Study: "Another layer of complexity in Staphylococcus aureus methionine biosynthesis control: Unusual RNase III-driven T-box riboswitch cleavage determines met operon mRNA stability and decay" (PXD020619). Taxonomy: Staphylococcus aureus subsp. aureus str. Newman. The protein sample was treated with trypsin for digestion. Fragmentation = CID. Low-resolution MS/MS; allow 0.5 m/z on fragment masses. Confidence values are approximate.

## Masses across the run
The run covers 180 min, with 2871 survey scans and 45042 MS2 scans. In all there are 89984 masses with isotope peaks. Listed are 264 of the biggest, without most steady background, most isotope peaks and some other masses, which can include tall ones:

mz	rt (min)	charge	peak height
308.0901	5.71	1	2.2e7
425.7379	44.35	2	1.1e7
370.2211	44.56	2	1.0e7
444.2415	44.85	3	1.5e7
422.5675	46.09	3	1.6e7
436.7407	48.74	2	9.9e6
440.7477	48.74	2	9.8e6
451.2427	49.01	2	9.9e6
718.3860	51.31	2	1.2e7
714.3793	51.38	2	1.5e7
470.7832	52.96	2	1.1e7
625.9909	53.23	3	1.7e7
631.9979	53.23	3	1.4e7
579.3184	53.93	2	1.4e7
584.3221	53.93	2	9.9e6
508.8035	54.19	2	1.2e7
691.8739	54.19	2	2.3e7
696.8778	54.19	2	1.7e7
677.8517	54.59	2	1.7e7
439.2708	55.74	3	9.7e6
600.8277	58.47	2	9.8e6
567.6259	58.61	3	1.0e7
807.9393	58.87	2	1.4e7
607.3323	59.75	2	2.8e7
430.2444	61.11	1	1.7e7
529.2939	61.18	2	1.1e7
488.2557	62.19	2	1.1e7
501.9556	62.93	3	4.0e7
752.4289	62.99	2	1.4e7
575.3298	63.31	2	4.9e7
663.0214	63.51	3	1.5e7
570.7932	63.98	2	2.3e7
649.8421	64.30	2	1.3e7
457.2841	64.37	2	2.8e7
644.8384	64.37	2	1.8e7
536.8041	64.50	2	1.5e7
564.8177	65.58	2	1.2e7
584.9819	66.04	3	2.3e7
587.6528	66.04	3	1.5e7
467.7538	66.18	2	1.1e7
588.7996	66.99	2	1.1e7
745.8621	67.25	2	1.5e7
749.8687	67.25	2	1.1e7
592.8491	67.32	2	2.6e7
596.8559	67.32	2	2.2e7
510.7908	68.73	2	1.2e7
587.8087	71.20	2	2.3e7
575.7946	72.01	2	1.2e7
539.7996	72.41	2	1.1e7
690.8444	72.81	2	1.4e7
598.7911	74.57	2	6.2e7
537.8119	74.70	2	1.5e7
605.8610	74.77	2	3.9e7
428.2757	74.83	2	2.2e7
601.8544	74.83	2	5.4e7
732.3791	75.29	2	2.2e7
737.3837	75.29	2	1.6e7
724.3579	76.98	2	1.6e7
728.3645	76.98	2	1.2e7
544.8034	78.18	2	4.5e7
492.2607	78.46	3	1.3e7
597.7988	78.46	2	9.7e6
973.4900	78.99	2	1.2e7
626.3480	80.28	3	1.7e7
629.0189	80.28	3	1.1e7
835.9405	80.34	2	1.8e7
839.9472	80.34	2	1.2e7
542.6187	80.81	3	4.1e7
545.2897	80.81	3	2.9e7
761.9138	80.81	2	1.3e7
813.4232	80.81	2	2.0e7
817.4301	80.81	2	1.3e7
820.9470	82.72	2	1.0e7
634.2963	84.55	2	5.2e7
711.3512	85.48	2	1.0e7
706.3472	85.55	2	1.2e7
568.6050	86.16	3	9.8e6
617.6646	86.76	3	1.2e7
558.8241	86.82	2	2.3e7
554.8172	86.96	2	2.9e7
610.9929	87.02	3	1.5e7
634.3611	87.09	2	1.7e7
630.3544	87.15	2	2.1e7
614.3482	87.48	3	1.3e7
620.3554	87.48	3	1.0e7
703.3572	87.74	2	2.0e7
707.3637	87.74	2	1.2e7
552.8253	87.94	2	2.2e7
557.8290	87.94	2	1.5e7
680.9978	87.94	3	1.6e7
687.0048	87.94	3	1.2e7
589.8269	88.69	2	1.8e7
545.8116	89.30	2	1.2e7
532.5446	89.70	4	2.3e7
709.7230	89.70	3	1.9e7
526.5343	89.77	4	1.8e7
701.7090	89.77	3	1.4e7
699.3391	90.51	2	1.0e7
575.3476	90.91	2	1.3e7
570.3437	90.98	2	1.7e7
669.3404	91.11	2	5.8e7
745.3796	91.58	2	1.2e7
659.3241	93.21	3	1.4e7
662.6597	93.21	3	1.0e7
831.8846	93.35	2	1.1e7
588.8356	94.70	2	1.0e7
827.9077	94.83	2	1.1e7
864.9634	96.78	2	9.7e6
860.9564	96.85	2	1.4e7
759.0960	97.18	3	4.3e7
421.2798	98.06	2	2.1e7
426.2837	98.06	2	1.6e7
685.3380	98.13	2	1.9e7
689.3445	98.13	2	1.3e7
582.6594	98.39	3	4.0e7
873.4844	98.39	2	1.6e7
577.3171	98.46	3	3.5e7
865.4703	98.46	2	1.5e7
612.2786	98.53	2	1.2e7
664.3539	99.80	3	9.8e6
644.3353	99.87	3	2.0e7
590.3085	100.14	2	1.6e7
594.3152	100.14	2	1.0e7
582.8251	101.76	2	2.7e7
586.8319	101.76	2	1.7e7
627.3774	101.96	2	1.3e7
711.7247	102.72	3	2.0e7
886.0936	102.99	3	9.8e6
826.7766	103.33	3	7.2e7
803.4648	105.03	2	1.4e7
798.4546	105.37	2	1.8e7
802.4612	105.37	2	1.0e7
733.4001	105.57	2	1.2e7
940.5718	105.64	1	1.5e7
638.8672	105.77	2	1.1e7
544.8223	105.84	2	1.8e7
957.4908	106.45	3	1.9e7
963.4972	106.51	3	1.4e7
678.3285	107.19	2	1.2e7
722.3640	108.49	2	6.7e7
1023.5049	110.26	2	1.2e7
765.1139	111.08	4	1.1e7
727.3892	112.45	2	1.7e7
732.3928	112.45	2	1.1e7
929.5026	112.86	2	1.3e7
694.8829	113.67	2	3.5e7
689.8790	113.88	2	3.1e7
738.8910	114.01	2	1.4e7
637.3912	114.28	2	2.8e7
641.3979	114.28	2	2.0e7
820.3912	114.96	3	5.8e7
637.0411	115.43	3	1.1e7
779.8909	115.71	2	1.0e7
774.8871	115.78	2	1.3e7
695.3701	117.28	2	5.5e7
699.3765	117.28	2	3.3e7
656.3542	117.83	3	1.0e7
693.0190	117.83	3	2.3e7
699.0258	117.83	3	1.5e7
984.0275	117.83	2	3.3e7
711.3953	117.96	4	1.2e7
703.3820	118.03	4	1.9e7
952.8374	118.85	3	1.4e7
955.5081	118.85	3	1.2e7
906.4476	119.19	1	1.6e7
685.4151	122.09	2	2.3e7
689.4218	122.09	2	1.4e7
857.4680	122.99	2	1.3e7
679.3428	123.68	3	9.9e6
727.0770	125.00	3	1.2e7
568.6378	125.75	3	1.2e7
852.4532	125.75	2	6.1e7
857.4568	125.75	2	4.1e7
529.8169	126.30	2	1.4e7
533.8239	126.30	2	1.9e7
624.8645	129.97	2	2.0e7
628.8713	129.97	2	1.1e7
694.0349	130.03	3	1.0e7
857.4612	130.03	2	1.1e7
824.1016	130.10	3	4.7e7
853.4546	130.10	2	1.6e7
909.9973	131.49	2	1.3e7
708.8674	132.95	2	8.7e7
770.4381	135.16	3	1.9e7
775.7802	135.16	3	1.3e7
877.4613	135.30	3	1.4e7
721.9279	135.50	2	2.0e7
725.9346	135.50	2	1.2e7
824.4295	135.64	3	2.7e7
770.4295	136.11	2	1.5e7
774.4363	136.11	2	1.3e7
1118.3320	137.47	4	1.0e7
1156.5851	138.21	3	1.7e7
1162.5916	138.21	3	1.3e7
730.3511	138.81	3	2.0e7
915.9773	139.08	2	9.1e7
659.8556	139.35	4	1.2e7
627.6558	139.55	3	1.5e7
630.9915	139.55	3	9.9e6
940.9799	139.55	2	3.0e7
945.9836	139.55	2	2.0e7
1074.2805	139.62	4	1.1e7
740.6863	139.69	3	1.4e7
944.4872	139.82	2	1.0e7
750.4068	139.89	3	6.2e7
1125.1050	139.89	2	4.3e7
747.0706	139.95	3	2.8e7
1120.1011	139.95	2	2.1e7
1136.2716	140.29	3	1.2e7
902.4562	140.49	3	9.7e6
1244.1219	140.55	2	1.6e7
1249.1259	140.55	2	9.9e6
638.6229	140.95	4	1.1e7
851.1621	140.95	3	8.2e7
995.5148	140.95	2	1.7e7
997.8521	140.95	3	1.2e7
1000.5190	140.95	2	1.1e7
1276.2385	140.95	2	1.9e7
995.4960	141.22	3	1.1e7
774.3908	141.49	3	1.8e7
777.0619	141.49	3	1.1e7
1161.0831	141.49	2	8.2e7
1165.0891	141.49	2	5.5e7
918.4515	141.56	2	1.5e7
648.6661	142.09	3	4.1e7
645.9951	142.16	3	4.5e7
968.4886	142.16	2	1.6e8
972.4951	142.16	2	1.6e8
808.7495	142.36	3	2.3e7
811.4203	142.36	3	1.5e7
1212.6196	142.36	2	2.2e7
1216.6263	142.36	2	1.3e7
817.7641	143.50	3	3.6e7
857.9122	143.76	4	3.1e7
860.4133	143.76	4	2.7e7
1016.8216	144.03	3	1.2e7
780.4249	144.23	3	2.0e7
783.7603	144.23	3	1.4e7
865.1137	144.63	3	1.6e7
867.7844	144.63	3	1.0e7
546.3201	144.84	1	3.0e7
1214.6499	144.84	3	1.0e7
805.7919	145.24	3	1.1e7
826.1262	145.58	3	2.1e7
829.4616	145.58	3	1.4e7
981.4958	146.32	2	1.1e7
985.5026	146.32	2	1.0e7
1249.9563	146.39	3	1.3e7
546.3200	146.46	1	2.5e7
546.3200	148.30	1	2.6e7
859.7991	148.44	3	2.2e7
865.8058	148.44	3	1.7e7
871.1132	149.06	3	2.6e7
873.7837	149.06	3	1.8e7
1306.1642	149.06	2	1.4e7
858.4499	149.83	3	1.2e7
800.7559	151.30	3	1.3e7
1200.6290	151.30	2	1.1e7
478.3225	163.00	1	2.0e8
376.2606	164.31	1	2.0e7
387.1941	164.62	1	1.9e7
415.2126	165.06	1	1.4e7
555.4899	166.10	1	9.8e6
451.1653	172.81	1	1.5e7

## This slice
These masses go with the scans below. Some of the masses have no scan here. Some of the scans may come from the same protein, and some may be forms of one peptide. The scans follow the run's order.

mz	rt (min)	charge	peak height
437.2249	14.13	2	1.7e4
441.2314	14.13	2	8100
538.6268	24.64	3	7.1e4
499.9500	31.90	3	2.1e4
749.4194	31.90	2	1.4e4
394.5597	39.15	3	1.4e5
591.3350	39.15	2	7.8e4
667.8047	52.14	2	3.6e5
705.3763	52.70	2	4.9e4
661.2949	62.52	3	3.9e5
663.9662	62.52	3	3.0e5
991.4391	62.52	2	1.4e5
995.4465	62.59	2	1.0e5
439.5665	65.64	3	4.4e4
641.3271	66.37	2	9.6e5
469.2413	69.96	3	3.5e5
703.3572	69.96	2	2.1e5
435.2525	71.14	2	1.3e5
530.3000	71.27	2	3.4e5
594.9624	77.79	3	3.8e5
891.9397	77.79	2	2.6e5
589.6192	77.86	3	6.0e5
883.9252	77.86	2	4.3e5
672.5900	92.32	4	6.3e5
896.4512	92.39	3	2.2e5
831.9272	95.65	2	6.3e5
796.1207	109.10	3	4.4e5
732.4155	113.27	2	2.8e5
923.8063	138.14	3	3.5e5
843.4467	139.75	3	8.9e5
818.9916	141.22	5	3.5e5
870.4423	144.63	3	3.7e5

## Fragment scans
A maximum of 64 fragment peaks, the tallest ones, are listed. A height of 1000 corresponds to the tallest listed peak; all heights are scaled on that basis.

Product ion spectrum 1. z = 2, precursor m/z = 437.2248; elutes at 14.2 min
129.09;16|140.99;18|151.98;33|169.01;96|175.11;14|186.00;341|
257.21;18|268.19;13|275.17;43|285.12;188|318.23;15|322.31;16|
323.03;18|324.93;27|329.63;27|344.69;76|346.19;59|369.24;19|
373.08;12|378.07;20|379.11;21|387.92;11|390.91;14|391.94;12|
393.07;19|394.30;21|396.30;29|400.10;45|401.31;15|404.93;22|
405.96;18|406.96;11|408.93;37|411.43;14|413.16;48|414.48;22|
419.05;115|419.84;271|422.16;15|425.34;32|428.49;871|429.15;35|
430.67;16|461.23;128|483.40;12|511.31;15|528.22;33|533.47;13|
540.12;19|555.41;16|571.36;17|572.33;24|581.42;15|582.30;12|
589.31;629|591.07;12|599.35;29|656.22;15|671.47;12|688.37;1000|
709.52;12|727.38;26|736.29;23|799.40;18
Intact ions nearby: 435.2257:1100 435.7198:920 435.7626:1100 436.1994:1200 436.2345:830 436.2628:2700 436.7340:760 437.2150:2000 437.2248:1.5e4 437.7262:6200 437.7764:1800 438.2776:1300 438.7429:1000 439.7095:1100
Sequence: GQVQDAGAK
Conf.: 99%
Alternatives: none close
From: Iron-sulfur cluster assembly SufBD family protein SAV0846 (SAV0846, Q99VF9)
Peak identities:
  169.01 b2-NH3
  186.00 b2
  275.17 y3
  285.12 b3
  344.69 y7^2+
  346.19 y4
  396.30 b4-NH3
  408.93 y8^2+
  413.16 b4
  428.49 p-H2O^2+
  461.23 y5
  528.22 b5
  572.33 y6-NH3
  589.31 y6
  599.35 b6
  688.37 y7
  727.38 b8

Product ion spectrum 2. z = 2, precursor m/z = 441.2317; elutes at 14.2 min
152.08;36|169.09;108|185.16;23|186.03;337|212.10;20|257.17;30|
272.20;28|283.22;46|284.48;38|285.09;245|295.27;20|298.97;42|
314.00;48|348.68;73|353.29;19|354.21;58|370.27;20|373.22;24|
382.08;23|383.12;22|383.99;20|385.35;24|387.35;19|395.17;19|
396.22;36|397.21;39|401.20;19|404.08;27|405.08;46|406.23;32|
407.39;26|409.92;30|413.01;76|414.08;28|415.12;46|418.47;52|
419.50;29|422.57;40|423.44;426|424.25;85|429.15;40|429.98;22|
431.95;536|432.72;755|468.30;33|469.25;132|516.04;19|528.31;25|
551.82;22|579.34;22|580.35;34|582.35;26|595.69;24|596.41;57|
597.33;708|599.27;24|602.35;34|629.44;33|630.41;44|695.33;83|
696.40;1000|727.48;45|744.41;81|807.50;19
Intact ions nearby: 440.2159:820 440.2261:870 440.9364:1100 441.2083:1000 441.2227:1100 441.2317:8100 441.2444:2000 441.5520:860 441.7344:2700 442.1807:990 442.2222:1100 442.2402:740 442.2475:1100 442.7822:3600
Compared with scan 1, the neutral mass is about 8.01 Da heavier. Shared peaks include scan 1's b2, b3, b5, b6 and b8. Moved by the same mass: scan 1's y3 to 283.22, y4 to 354.21, y5 to 469.25, y6 to 597.33, y7 to 696.40.
Sequence: GQVQDAGAK[Label:13C(6)15N(2)]
Conf.: 99%
Alternatives: none close
From: Iron-sulfur cluster assembly SufBD family protein SAV0846 (SAV0846, Q99VF9)
Peak identities:
  169.09 b2-NH3
  186.03 b2
  257.17 a3
  283.22 y3
  285.09 b3
  354.21 y4
  395.17 b4-H2O
  396.22 b4-NH3
  432.72 p-H2O^2+
  469.25 y5
  528.31 b5
  579.34 y6-H2O
  580.35 y6-NH3
  597.33 y6
  599.27 b6
  696.40 y7
  727.48 b8

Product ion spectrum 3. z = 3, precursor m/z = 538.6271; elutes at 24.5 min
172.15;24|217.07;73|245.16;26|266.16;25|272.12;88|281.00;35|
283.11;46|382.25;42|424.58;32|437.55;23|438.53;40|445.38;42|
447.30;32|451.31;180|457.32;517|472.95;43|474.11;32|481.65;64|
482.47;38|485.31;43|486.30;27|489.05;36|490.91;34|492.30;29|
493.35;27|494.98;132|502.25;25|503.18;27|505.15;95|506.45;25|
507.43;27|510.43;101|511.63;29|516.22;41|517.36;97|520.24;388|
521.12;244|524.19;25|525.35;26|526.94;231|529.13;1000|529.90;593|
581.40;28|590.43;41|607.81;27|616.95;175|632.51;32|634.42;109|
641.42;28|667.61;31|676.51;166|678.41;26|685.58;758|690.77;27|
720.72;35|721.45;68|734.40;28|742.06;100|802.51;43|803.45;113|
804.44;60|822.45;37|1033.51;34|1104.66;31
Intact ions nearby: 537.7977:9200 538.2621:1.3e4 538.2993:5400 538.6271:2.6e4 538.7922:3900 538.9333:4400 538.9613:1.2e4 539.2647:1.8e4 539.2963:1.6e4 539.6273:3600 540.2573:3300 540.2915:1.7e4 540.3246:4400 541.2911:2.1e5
Sequence: MIHKAPNTSSTIVSK
Conf.: 99%
Alternatives: none close
From: Iron-sulfur cluster assembly SufBD family protein SAV0846 (SAV0846, Q99VF9)
Peak identities:
  245.16 b2
  382.25 b3
  447.30 b8^2+
  457.32 y13^3+
  490.91 b9^2+
  492.30 b4-H2O
  494.98 y14^3+
  510.43 b4
  517.36 y10^2+
  581.40 b5
  616.95 y12^2+
  634.42 y6
  641.42 b12^2+
  676.51 y13-H2O^2+
  678.41 b6
  685.58 y13^2+
  721.45 y7
  734.40 b14^2+
  742.06 y14^2+
  822.45 y8
  1033.51 y10
  1104.66 y11

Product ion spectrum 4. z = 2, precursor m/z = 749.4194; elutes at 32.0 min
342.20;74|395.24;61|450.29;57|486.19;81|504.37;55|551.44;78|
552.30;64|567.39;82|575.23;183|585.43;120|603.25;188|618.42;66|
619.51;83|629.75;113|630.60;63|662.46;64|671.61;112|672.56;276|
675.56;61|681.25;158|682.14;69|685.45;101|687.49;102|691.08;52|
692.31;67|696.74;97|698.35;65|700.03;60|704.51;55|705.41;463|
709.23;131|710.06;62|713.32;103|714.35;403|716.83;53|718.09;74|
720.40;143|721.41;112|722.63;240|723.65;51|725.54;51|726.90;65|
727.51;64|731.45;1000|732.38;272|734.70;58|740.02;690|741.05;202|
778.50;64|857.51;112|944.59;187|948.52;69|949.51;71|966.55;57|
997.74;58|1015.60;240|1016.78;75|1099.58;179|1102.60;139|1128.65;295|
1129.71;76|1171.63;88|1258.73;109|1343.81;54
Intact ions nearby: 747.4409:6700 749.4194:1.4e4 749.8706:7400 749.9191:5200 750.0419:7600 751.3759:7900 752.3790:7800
Sequence: VGNVLASHGLSK[Label:13C(6)15N(2)]GDK[Label:13C(6)15N(2)]
Conf.: 99%
Alternatives: none close
From: Putative long chain fatty acid-CoA ligase VraA (NWMN_2506, A0A0H3KAL4)
Peak identities:
  342.20 a4
  671.61 y13^2+
  672.56 b14^2+
  700.03 y14^2+
  720.40 y7
  740.02 p-H2O^2+
  778.50 b8
  857.51 y8
  944.59 y9
  948.52 b10
  1015.60 y10
  1016.78 y10 isotope
  1128.65 y11
  1129.71 y11 isotope
  1171.63 b12
  1343.81 b14

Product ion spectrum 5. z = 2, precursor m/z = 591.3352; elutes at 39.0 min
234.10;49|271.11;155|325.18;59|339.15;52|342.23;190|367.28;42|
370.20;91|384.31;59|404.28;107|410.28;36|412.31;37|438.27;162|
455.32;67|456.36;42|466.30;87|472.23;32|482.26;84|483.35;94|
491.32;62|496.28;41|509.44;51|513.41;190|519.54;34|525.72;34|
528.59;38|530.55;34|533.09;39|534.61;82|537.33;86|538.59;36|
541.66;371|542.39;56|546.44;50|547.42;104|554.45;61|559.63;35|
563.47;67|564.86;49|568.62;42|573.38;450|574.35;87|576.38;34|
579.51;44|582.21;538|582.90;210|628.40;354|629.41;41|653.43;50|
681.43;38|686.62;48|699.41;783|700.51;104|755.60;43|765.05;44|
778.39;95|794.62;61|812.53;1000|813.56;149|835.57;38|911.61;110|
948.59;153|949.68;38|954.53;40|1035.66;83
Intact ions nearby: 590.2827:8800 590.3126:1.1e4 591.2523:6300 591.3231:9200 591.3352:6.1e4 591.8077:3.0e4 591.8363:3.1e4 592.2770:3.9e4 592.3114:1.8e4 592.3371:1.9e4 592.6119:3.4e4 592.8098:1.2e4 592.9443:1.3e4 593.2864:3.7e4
Against scan 4, this peptide measures about 316.17 Da lighter. Shared peaks include scan 4's b8 and b10. Moved by the same mass, divided by the ion's charge: that scan's y7 to 404.28 (y4 here), y9 to 628.40 (y6 here), y10 to 699.41 (y7 here), y11 to 812.53 (y8 here), y13^2+ to 513.41 (y10^2+ here).
Sequence: VGNVLASHGLSK
Conf.: 99%
Alternatives: none close
From: Putative long chain fatty acid-CoA ligase VraA (NWMN_2506, A0A0H3KAL4)
Peak identities:
  234.10 y2
  271.11 b3
  342.23 a4
  370.20 b4
  404.28 y4
  455.32 a5
  466.30 b5-NH3
  483.35 b5
  513.41 y10^2+
  537.33 b6-NH3
  541.66 y11^2+
  554.45 b6
  582.21 p-H2O^2+
  628.40 y6
  629.41 y6 isotope
  681.43 y7-H2O
  699.41 y7
  700.51 y7 isotope
  778.39 b8
  812.53 y8
  813.56 y8 isotope
  835.57 b9
  911.61 y9
  948.59 b10
  949.68 b10 isotope
  1035.66 b11

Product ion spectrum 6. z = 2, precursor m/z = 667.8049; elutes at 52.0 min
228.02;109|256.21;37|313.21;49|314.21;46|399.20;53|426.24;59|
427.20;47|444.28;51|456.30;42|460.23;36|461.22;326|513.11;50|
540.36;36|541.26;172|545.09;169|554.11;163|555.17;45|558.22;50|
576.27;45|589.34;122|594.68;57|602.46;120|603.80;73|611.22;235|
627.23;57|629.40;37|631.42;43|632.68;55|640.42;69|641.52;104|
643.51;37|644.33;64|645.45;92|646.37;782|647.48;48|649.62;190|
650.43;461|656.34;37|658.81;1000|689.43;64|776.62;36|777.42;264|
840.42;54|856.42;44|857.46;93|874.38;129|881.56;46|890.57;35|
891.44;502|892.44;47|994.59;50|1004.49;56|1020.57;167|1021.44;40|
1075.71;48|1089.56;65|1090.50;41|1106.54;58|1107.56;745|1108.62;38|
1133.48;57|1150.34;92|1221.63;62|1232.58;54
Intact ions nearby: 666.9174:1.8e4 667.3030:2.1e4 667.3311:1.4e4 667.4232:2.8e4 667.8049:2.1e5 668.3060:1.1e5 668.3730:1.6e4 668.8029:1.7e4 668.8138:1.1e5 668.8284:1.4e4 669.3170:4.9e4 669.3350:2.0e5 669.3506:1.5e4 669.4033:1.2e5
Sequence: INSENMGQFER[Label:13C(6)15N(4)]
Conf.: 99%
Alternatives: none close
From: Iron-sulfur cluster assembly SufBD family protein SAV0846 (SAV0846, Q99VF9)
Peak identities:
  228.02 b2
  314.21 y2
  426.24 b4-H2O
  461.22 y3
  540.36 b5-H2O
  541.26 b5-NH3
  554.11 y9^2+
  558.22 b5
  589.34 y4
  602.46 y10-H2O^2+
  611.22 y10^2+
  629.40 y5-NH3
  646.37 y5
  647.48 y5 isotope
  658.81 p-H2O^2+
  689.43 b6
  777.42 y6
  856.42 b8-H2O
  857.46 b8-NH3
  874.38 b8
  891.44 y7
  892.44 y7 isotope
  1004.49 b9-NH3
  1020.57 y8
  1021.44 b9
  1089.56 y9-H2O
  1107.56 y9
  1108.62 y9 isotope
  1133.48 b10-NH3
  1221.63 y10

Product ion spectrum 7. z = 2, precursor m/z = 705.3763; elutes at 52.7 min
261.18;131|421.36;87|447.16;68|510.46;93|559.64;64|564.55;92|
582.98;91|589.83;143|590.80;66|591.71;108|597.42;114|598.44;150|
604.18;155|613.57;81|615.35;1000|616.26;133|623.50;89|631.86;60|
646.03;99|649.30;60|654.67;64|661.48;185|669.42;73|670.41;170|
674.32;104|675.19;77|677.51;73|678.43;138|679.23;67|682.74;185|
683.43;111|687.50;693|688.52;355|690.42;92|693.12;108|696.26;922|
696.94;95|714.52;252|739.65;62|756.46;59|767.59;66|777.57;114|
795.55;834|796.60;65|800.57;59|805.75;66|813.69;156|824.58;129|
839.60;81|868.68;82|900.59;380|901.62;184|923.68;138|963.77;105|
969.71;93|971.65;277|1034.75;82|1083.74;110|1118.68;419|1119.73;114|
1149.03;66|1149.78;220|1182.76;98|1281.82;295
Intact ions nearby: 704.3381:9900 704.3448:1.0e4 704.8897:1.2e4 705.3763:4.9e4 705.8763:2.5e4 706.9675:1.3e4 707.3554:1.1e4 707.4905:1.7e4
Sequence: KYFASVVPAADNK
Conf.: 99%
Alternatives: none close
From: Iron-sulfur cluster assembly SufBD family protein SAV0846 (SAV0846, Q99VF9)
Peak identities:
  261.18 y2
  421.36 b3-H2O
  510.46 b4
  597.42 b5
  615.35 y6
  616.26 y6 isotope
  678.43 b6-H2O
  696.26 p-H2O^2+
  714.52 y7
  767.59 a7
  777.57 b7-H2O
  795.55 b7
  813.69 y8
  900.59 y9
  901.62 y9 isotope
  963.77 b9
  971.65 y10
  1034.75 b10
  1118.68 y11
  1119.73 y11 isotope
  1149.78 b11
  1281.82 y12

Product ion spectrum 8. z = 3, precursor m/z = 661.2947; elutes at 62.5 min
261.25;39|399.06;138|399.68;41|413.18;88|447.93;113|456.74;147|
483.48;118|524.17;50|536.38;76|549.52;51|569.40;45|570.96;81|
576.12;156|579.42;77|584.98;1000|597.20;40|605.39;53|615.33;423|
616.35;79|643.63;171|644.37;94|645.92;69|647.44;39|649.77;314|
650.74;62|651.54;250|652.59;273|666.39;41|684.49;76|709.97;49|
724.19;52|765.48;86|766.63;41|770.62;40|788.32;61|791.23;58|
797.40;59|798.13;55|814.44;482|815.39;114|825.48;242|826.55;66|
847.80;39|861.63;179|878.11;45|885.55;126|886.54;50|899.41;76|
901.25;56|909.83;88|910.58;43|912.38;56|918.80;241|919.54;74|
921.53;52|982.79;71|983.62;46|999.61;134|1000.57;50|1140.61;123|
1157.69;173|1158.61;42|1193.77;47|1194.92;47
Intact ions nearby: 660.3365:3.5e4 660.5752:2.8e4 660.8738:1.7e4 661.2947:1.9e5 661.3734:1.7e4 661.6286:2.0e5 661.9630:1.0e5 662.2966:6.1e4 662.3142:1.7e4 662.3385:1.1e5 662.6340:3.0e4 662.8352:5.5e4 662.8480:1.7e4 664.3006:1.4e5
Sequence: HSETC[Carbamidomethyl]PISANAYDQFNK
Conf.: 99%
Alternatives: none close
From: Uncharacterized protein (NWMN_0710, A0A0H3K7K9)
Peak identities:
  261.25 y2
  413.18 b7^2+
  447.93 b8-H2O^2+
  456.74 b8^2+
  483.48 b9-H2O^2+
  536.38 y4
  549.52 b10^2+
  576.12 b11-H2O^2+
  579.42 y10^2+
  584.98 b11^2+
  615.33 b5
  616.35 b5 isotope
  651.54 y5
  666.39 b12^2+
  814.44 y6
  815.39 y6 isotope
  825.48 b7
  826.55 b7 isotope
  861.63 b15^2+
  885.55 y7
  886.54 y7 isotope
  912.38 b8
  918.80 b16^2+
  999.61 y8
  1000.57 y8 isotope
  1140.61 y10-NH3 or a11
  1157.69 y10
  1158.61 y10 isotope

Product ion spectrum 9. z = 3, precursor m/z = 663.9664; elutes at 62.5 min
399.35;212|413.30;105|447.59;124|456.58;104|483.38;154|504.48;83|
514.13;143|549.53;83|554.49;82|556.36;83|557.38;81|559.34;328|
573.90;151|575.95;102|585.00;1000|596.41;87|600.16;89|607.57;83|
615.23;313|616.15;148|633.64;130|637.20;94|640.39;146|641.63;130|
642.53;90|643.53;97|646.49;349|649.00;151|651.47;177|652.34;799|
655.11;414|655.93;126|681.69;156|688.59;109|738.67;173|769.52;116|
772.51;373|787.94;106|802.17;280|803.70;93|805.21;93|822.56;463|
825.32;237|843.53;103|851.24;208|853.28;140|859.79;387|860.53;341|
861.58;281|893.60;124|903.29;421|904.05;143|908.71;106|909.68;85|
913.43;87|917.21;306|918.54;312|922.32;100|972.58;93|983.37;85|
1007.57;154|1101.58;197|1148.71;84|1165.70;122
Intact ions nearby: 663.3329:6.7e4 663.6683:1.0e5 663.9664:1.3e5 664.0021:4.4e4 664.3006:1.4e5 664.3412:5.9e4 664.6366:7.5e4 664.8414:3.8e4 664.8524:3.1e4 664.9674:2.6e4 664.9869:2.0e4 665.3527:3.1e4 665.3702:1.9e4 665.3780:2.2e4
Compared with scan 8, this peptide measures about 8.02 Da heavier. Shared peaks include scan 8's b5, b7, b7^2+, b10^2+, b11^2+ and b16^2+. Moved by the same mass: scan 8's y6 to 822.56, y7 to 893.60, y8 to 1007.57, y10 to 1165.70.
Sequence: HSETC[Carbamidomethyl]PISANAYDQFNK[Label:13C(6)15N(2)]
Conf.: 99%
Alternatives: none close
From: Uncharacterized protein (NWMN_0710, A0A0H3K7K9)
Peak identities:
  413.30 b7^2+
  504.48 y8^2+
  549.53 b10^2+
  585.00 b11^2+
  615.23 b5
  616.15 b5 isotope
  688.59 y12^2+
  787.94 b14^2+
  822.56 y6
  825.32 b7
  893.60 y7
  918.54 b16^2+
  983.37 b9
  1007.57 y8
  1165.70 y10

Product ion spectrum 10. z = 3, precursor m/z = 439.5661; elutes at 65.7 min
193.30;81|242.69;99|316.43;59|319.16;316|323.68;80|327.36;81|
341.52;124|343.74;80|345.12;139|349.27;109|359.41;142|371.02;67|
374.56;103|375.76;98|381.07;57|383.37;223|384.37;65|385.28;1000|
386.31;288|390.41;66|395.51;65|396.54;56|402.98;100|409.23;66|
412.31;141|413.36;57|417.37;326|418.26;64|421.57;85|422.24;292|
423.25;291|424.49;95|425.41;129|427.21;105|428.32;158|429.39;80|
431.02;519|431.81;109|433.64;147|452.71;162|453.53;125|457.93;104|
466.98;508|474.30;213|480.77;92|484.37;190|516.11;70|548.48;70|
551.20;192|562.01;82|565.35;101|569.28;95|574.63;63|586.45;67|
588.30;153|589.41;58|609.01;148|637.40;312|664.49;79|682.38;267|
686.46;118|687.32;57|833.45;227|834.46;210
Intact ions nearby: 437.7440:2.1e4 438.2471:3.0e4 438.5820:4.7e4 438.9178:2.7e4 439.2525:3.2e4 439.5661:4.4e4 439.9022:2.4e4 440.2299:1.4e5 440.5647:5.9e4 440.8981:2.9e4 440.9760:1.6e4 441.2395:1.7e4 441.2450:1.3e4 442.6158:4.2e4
Sequence: TDKPDEFVPLR
Conf.: 98%
Alternatives: none close
From: UDP-N-acetylglucosamine 2-epimerase (non-hydrolyzing) (capP, A0A0H3KDG3)
Peak identities:
  193.30 y3^2+
  316.43 y5^2+
  343.74 b6^2+
  345.12 b3
  381.07 y6^2+
  385.28 y3
  386.31 y3 isotope
  417.37 b7^2+
  457.93 b8-H2O^2+
  466.98 b8^2+
  484.37 y4
  551.20 y9^2+
  686.46 b6
  687.32 b6 isotope
  833.45 b7

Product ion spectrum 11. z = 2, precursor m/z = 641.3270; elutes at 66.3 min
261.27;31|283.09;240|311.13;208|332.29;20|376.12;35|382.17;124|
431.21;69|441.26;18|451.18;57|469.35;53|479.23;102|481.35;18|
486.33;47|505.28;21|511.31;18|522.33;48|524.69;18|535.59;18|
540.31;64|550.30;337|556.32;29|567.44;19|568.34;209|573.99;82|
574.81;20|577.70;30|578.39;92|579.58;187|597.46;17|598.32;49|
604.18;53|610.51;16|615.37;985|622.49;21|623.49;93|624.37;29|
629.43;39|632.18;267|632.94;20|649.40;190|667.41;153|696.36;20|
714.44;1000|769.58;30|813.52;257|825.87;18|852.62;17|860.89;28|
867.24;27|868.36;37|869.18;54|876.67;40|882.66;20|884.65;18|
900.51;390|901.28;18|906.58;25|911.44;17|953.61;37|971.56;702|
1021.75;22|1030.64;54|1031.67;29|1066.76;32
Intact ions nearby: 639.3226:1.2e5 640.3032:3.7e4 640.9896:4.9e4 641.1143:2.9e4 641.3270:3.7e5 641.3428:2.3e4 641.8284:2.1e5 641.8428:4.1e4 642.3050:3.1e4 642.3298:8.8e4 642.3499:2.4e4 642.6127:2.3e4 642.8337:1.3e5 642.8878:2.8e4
Compared with scan 7, the neutral mass is about 128.10 Da lighter. Recurring here: scan 7's y2, y6, y7, y8, y9 and y10. Shifted by that mass: scan 7's b4 to 382.17 (b3 here), b5 to 469.35 (b4 here), b7 to 667.41 (b6 here), b10 to 906.58 (b9 here).
Sequence: YFASVVPAADNK
Conf.: 99%
Alternatives: none close
From: Iron-sulfur cluster assembly SufBD family protein SAV0846 (SAV0846, Q99VF9)
Peak identities:
  261.27 y2
  283.09 a2
  311.13 b2
  376.12 y3
  382.17 b3
  451.18 b4-H2O
  469.35 b4
  486.33 y10^2+
  540.31 a5
  550.30 b5-H2O
  568.34 b5
  598.32 y6-NH3
  615.37 y6
  632.18 p-H2O^2+
  649.40 b6-H2O
  667.41 b6
  696.36 y7-H2O
  714.44 y7
  813.52 y8
  900.51 y9
  906.58 b9
  953.61 y10-H2O
  971.56 y10

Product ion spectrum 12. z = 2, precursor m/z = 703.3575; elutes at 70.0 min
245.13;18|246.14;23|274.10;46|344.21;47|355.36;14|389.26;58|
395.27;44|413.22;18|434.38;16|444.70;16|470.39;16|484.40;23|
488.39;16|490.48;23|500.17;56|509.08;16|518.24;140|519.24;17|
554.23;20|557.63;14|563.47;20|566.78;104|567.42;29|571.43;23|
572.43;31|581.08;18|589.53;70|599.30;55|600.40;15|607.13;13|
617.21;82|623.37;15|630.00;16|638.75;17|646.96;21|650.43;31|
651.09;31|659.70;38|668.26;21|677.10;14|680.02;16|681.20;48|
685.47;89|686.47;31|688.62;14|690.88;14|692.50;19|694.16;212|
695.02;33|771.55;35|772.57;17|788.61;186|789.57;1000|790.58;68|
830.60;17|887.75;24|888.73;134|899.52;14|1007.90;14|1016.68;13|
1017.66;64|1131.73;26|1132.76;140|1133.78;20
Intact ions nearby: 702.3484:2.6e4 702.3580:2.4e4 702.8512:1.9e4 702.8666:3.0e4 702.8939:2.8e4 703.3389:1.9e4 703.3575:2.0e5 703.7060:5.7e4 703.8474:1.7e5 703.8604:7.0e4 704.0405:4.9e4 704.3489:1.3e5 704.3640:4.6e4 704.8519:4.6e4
Sequence: SWDEVPEEIK[Label:13C(6)15N(2)]R[Label:13C(6)15N(4)]
Conf.: 99%
Alternatives: none close
From: Iron-sulfur cluster assembly SufBD family protein SAV0846 (SAV0846, Q99VF9)
Peak identities:
  246.14 a2
  274.10 b2
  389.26 b3
  395.27 y6^2+
  490.48 a4
  500.17 b4-H2O
  518.24 b4
  519.24 b4 isotope
  566.78 y9^2+
  599.30 b5-H2O
  600.40 b5-H2O isotope
  617.21 b5
  694.16 p-H2O^2+
  771.55 y6-H2O
  789.57 y6
  790.58 y6 isotope
  888.73 y7
  1017.66 y8
  1132.76 y9
  1133.78 y9 isotope

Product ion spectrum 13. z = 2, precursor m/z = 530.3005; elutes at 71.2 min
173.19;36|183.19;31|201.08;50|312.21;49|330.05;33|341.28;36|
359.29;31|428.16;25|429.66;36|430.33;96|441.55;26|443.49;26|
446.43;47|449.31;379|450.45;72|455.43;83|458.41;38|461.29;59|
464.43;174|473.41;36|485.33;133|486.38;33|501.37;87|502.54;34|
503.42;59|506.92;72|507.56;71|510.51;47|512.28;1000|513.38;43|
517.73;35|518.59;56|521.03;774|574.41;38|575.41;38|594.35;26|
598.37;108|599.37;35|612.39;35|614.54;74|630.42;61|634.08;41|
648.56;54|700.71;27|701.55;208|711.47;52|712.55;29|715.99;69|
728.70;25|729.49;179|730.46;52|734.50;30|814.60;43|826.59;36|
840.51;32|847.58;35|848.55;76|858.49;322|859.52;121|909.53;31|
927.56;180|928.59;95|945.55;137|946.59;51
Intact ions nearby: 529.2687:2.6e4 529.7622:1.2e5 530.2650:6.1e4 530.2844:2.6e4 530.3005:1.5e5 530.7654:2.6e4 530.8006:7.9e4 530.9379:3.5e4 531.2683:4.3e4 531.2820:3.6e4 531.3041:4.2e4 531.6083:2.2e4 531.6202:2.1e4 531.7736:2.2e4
Sequence: GSTLSIAFAGK[Label:13C(6)15N(2)]
Conf.: 99%
Alternatives: none close
From: Iron-sulfur cluster assembly SufBD family protein SAV0846 (SAV0846, Q99VF9)
Peak identities:
  341.28 b4-H2O
  359.29 b4
  430.33 y4
  446.43 b5
  449.31 y9-H2O^2+
  501.37 y5
  502.54 y5 isotope
  521.03 p-H2O^2+
  612.39 b7-H2O
  614.54 y6
  630.42 b7
  701.55 y7
  814.60 y8
  848.55 b9

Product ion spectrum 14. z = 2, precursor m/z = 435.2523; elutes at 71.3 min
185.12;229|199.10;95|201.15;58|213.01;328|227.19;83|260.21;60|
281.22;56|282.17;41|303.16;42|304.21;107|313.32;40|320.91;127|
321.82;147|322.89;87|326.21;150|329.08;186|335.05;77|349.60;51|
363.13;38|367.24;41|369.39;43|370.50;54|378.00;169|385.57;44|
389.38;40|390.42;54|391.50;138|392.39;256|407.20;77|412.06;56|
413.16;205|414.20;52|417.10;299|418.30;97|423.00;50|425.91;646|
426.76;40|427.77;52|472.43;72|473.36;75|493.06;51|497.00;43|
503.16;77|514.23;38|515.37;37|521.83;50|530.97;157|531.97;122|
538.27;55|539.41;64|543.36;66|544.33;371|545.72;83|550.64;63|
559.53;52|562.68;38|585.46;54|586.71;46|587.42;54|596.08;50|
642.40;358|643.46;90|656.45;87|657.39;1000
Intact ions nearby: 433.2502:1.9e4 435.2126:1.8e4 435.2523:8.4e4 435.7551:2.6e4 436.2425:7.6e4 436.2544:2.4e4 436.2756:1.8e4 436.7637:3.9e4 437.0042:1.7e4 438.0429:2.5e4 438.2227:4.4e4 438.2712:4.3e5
Sequence: VLIMMPR[Label:13C(6)15N(4)]
Conf.: 99%
Alternatives: none close
From: Putative long chain fatty acid-CoA ligase VraA (NWMN_2506, A0A0H3KAL4)
Peak identities:
  185.12 y1 or a2
  213.01 b2
  326.21 b3
  329.08 y5^2+
  413.16 y3
  414.20 y3 isotope
  425.91 p-H2O^2+
  544.33 y4
  657.39 y5

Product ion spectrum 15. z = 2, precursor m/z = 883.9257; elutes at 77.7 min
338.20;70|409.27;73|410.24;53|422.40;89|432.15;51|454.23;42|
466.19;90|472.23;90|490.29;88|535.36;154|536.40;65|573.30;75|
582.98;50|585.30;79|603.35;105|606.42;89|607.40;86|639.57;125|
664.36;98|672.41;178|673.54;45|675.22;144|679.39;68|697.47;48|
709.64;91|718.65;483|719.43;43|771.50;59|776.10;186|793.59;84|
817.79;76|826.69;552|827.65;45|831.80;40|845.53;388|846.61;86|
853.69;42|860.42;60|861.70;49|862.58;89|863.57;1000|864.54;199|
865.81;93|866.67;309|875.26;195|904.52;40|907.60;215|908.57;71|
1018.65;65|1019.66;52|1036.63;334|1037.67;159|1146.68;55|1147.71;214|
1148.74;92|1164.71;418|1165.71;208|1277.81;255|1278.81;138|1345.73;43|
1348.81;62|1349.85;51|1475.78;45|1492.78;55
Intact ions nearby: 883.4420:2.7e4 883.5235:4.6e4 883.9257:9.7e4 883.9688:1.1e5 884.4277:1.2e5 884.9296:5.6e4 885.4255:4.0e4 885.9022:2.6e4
Sequence: DTDSALQENEELFKK
Conf.: 99%
Alternatives: none close
From: Iron-sulfur cluster assembly SufBD family protein SAV0846 (SAV0846, Q99VF9)
Peak identities:
  422.40 y3
  472.23 b5-H2O
  490.29 b5
  535.36 y4
  536.40 y4 isotope
  582.98 y9^2+
  585.30 b6-H2O
  603.35 b6
  639.57 y10^2+
  664.36 y5
  675.22 y11^2+
  709.64 y12-H2O^2+
  718.65 y12^2+
  776.10 y13^2+
  793.59 y6
  826.69 y14^2+
  860.42 b8
  875.26 p-H2O^2+
  907.60 y7
  908.57 y7 isotope
  1018.65 y8-H2O
  1036.63 y8
  1037.67 y8 isotope
  1146.68 y9-H2O
  1147.71 y9-NH3
  1148.74 y9-NH3 isotope
  1164.71 y9
  1165.71 y9 isotope
  1277.81 y10
  1278.81 y10 isotope
  1345.73 b12
  1348.81 y11
  1349.85 y11 isotope
  1475.78 b13-NH3
  1492.78 b13

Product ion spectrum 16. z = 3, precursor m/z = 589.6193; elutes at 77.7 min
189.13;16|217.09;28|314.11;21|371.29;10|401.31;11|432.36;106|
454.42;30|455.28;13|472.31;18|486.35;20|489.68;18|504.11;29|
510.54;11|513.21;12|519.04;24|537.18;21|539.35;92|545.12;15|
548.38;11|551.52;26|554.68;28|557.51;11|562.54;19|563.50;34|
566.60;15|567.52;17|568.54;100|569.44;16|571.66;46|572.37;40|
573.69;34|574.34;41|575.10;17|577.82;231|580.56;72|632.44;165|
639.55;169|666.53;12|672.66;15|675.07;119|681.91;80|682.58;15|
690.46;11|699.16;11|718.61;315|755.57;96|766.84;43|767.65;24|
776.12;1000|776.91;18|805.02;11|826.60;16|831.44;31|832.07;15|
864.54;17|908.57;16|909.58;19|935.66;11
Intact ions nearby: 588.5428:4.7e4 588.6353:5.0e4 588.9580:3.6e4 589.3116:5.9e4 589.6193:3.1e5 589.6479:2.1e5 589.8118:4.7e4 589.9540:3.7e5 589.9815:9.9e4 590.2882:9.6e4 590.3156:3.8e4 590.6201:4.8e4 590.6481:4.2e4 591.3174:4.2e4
The same neutral mass as scan 15, at another charge and at about the same time. Recurring here: scan 15's y10^2+, y11^2+, y12^2+ and y13^2+.
Sequence: DTDSALQENEELFKK
Conf.: 99%
Alternatives: none close
From: Iron-sulfur cluster assembly SufBD family protein SAV0846 (SAV0846, Q99VF9)
Peak identities:
  217.09 b2
  314.11 b3-H2O
  454.42 y7^2+
  519.04 y8^2+
  551.52 y14^3+
  639.55 y10^2+
  675.07 y11^2+
  718.61 y12^2+
  766.84 y13-H2O^2+
  776.12 y13^2+

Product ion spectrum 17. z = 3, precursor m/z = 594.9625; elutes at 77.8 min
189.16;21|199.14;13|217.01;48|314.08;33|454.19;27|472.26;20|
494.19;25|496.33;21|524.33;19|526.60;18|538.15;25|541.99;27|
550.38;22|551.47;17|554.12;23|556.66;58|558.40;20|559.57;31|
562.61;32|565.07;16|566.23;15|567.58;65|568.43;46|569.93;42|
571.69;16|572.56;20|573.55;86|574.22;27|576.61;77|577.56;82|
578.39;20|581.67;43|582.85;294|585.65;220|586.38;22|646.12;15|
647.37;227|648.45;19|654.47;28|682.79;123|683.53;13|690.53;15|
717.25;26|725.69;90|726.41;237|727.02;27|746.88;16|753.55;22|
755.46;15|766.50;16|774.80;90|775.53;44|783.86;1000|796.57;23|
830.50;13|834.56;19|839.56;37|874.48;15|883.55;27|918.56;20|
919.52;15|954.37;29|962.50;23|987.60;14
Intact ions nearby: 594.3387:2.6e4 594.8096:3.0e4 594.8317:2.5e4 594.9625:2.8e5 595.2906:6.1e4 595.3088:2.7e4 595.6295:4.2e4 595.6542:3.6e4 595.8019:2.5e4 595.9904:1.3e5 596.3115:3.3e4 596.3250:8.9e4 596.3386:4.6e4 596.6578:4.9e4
Against scan 15, the neutral mass is about 16.03 Da heavier. Moved by the same mass, divided by the ion's charge: scan 15's y10^2+ to 647.37, y11^2+ to 682.79, y12^2+ to 726.41, y13^2+ to 783.86.
Sequence: DTDSALQENEELFK[Label:13C(6)15N(2)]K[Label:13C(6)15N(2)]
Conf.: 99%
Alternatives: none close
From: Iron-sulfur cluster assembly SufBD family protein SAV0846 (SAV0846, Q99VF9)
Peak identities:
  189.16 a2
  217.01 b2
  314.08 b3-H2O
  647.37 y10^2+
  682.79 y11^2+
  726.41 y12^2+
  774.80 y13-H2O^2+
  783.86 y13^2+

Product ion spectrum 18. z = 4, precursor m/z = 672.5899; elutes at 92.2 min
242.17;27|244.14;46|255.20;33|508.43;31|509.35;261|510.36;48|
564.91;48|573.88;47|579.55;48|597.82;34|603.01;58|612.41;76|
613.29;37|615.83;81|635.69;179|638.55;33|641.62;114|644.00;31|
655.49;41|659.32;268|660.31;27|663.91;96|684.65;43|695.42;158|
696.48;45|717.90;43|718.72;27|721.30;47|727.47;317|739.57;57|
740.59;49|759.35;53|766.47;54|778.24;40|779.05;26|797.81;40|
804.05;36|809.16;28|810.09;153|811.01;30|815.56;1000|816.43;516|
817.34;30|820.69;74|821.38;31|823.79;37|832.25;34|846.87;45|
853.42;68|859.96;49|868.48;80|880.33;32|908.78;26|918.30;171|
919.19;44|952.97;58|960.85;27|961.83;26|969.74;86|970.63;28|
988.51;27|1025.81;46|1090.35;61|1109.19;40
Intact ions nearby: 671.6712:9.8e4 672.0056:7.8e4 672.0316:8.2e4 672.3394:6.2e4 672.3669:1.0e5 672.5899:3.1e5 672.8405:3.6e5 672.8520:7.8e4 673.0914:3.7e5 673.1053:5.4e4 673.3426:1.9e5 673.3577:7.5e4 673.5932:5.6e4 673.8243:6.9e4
Sequence: LQNLNDYDLTHLHSAVSAGEPLNR[Label:13C(6)15N(4)]
Conf.: 99%
Alternatives: none close
From: Putative long chain fatty acid-CoA ligase VraA (NWMN_2506, A0A0H3KAL4)
Peak identities:
  242.17 b2
  509.35 y4
  510.36 y4 isotope
  635.69 b17-H2O^3+ or b17-NH3^3+
  641.62 b17^3+
  695.42 y6
  696.48 y6 isotope
  727.47 b20^3+
  766.47 y7
  853.42 y8
  868.48 b15^2+
  918.30 b16^2+

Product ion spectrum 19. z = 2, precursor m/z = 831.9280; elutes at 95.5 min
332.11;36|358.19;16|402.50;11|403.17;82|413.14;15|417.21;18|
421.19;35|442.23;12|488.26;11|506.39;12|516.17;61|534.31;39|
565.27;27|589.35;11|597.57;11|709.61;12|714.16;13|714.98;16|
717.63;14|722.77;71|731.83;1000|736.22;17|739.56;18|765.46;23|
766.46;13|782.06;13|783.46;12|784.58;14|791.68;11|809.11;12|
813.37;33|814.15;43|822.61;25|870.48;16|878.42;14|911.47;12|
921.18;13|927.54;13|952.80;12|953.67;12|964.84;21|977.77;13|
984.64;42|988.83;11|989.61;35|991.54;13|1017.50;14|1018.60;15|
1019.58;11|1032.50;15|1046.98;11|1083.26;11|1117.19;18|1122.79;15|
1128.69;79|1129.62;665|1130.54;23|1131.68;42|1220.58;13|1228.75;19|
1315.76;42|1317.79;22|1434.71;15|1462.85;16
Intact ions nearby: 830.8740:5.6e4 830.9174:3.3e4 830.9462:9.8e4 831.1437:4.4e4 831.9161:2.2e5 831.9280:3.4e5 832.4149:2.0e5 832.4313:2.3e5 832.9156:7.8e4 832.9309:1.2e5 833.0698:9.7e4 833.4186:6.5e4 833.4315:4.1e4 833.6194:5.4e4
Sequence: YAISVPDSLQYAAEK[Label:13C(6)15N(2)]
Conf.: 99%
Alternatives: none close
From: 2-oxoisovalerate dehydrogenase subunit alpha (NWMN_1423, A0A0H3K8A9)
Peak identities:
  516.17 b5-H2O
  534.31 b5
  565.27 y10^2+
  813.37 y7-NH3
  1129.62 y10
  1130.54 y10 isotope
  1315.76 y12

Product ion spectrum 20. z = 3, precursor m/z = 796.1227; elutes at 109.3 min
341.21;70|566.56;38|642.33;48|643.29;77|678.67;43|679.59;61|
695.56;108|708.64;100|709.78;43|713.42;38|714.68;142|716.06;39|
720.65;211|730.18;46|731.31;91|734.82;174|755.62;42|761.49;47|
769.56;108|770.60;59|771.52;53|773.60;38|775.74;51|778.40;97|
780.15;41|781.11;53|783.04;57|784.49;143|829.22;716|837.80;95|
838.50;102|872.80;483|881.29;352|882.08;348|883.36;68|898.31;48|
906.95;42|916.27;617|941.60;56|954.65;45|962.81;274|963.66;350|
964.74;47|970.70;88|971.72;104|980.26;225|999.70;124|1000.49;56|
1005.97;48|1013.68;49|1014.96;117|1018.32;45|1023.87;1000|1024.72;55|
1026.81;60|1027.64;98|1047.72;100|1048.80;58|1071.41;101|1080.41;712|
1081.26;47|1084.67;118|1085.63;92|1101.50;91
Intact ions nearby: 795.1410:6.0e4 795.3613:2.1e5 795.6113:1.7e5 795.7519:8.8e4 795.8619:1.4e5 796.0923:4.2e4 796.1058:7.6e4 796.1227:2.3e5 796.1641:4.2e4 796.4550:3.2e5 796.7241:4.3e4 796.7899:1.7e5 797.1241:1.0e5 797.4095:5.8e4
Sequence: NILSQSSPVATQIPHAVGAALALK
Conf.: 50%
Alternatives: NILSQSSPVATQIPHAVGAALAIK 50%
From: 2-oxoisovalerate dehydrogenase subunit alpha (NWMN_1423, A0A0H3K8A9)
Peak identities for the first candidate:
  341.21 b3
  695.56 y14^2+
  713.42 b7-NH3
  720.65 y22^3+
  731.31 y15^2+
  778.40 b15-H2O^2+
  829.22 y17^2+
  872.80 y18^2+ or b17^2+
  916.27 y19^2+
  980.26 y20^2+
  1023.87 y21^2+
  1047.72 y11
  1048.80 y11 isotope
  1080.41 y22^2+

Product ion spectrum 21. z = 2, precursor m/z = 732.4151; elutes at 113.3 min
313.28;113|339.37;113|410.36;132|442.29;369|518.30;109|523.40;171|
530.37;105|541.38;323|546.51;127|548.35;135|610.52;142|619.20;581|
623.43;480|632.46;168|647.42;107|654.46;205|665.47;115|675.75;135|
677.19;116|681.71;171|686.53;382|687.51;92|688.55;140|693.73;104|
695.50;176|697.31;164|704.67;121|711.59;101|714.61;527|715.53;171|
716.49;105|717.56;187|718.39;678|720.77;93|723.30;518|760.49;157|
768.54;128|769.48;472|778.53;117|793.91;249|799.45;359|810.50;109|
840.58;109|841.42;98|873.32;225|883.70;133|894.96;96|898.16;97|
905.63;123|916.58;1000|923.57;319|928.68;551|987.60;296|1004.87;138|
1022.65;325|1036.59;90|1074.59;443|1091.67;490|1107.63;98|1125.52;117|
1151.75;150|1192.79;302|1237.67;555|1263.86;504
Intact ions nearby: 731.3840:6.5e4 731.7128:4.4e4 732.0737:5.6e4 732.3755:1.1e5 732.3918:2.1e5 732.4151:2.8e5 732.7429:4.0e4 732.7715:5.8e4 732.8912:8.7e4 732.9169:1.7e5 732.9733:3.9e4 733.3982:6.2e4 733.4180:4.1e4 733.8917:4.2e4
Sequence: SIATYELYIAALK[Label:13C(6)15N(2)]
Conf.: 99%
Alternatives: none close
From: Putative long chain fatty acid-CoA ligase VraA (NWMN_2506, A0A0H3KAL4)
Peak identities:
  339.37 y3
  410.36 y4
  518.30 b5-H2O
  523.40 y5
  546.51 y9^2+
  632.46 y11^2+
  647.42 b6-H2O
  665.47 b6
  686.53 y6
  687.51 y6 isotope
  723.30 p-H2O^2+
  760.49 b7-H2O
  778.53 b7
  799.45 y7
  923.57 b8-H2O
  928.68 y8
  1036.59 b9-H2O
  1091.67 y9
  1107.63 b10-H2O
  1192.79 y10
  1263.86 y11

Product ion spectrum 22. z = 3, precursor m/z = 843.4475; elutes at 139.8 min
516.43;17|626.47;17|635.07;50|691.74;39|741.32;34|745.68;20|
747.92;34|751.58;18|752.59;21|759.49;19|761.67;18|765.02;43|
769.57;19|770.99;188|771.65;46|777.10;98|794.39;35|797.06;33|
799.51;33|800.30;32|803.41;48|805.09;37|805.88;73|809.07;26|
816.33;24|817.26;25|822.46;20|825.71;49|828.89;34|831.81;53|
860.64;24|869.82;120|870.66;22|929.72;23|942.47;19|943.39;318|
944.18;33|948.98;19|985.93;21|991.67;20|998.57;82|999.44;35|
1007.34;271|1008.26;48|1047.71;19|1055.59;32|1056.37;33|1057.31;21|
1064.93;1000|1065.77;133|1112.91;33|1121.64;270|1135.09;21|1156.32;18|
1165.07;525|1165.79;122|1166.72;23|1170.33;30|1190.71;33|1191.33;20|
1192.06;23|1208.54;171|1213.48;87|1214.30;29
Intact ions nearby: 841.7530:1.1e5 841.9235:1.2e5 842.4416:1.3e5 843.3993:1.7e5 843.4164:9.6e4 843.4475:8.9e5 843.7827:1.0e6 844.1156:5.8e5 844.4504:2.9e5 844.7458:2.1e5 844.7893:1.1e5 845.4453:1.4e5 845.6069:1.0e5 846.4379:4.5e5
Sequence: LSSIDQFEQVIEENKYVFVLK
Conf.: 99%
Alternatives: none close
From: Uncharacterized protein (NWMN_0710, A0A0H3K7K9)
Peak identities:
  635.07 y10^2+
  770.99 y19-H2O^3+
  777.10 y19^3+
  805.09 y13^2+
  869.82 y14^2+
  943.39 y15^2+
  1007.34 y16^2+
  1064.93 y17^2+
  1135.09 b19^2+
  1165.07 y19^2+
  1208.54 y20^2+

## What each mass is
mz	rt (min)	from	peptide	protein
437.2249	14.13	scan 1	GQVQDAGAK	SAV0846
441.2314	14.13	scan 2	GQVQDAGAK[Label:13C(6)15N(2)]	SAV0846
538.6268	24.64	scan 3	MIHKAPNTSSTIVSK	SAV0846
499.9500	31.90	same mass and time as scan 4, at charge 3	VGNVLASHGLSK[Label:13C(6)15N(2)]GDK[Label:13C(6)15N(2)]	Putative long chain fatty acid-CoA ligase VraA (A0A0H3KAL4)
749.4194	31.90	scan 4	VGNVLASHGLSK[Label:13C(6)15N(2)]GDK[Label:13C(6)15N(2)]	Putative long chain fatty acid-CoA ligase VraA (A0A0H3KAL4)
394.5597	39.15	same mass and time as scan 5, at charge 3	VGNVLASHGLSK	Putative long chain fatty acid-CoA ligase VraA (A0A0H3KAL4)
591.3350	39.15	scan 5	VGNVLASHGLSK	Putative long chain fatty acid-CoA ligase VraA (A0A0H3KAL4)
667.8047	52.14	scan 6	INSENMGQFER[Label:13C(6)15N(4)]	SAV0846
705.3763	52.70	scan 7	KYFASVVPAADNK	SAV0846
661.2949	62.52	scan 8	HSETC[Carbamidomethyl]PISANAYDQFNK	Uncharacterized protein (A0A0H3K7K9)
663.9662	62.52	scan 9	HSETC[Carbamidomethyl]PISANAYDQFNK[Label:13C(6)15N(2)]	Uncharacterized protein (A0A0H3K7K9)
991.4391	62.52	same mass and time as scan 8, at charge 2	HSETC[Carbamidomethyl]PISANAYDQFNK	Uncharacterized protein (A0A0H3K7K9)
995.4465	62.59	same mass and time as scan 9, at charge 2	HSETC[Carbamidomethyl]PISANAYDQFNK[Label:13C(6)15N(2)]	Uncharacterized protein (A0A0H3K7K9)
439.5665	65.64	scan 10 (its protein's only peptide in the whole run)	TDKPDEFVPLR	capP (rests on one peptide)
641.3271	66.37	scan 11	YFASVVPAADNK	SAV0846
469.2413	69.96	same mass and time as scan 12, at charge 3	SWDEVPEEIK[Label:13C(6)15N(2)]R[Label:13C(6)15N(4)]	SAV0846
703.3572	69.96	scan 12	SWDEVPEEIK[Label:13C(6)15N(2)]R[Label:13C(6)15N(4)]	SAV0846
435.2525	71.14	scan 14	VLIMMPR[Label:13C(6)15N(4)]	Putative long chain fatty acid-CoA ligase VraA (A0A0H3KAL4)
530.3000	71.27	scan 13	GSTLSIAFAGK[Label:13C(6)15N(2)]	SAV0846
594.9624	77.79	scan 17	DTDSALQENEELFK[Label:13C(6)15N(2)]K[Label:13C(6)15N(2)]	SAV0846
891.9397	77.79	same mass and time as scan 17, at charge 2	DTDSALQENEELFK[Label:13C(6)15N(2)]K[Label:13C(6)15N(2)]	SAV0846
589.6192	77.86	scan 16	DTDSALQENEELFKK	SAV0846
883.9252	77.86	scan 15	DTDSALQENEELFKK	SAV0846
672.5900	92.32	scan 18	LQNLNDYDLTHLHSAVSAGEPLNR[Label:13C(6)15N(4)]	Putative long chain fatty acid-CoA ligase VraA (A0A0H3KAL4)
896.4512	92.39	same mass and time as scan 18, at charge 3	LQNLNDYDLTHLHSAVSAGEPLNR[Label:13C(6)15N(4)]	Putative long chain fatty acid-CoA ligase VraA (A0A0H3KAL4)
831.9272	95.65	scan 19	YAISVPDSLQYAAEK[Label:13C(6)15N(2)]	2-oxoisovalerate dehydrogenase subunit alpha (A0A0H3K8A9)
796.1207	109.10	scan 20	NILSQSSPVATQIPHAVGAALALK (I or L uncertain)	2-oxoisovalerate dehydrogenase subunit alpha (A0A0H3K8A9)
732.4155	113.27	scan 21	SIATYELYIAALK[Label:13C(6)15N(2)]	Putative long chain fatty acid-CoA ligase VraA (A0A0H3KAL4)
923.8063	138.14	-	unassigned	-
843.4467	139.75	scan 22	LSSIDQFEQVIEENKYVFVLK	Uncharacterized protein (A0A0H3K7K9)
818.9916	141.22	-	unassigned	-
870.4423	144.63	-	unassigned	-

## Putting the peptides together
- Scans 1, 2, 3, 6, 7, 11, 12, 13, 15, 16 and 17: 8 peptides of Iron-sulfur cluster assembly SufBD family protein SAV0846 (SAV0846, Q99VF9). These scans cover residues 91-101, 145-171, 204-214 and 311-345 of its 465 residues.
- Scans 4, 5, 14, 18 and 21: 5 peptides of Putative long chain fatty acid-CoA ligase VraA (NWMN_2506, A0A0H3KAL4). These scans cover residues 61-95 and 285-308 of its 539 residues.
- Scans 8, 9 and 22: 2 peptides of Uncharacterized protein (NWMN_0710, A0A0H3K7K9). These scans cover residues 5-42 of its 106 residues.
- Scans 19 and 20: 2 peptides of 2-oxoisovalerate dehydrogenase subunit alpha (NWMN_1423, A0A0H3K8A9). These scans cover residues 114-137 and 182-196 of its 330 residues.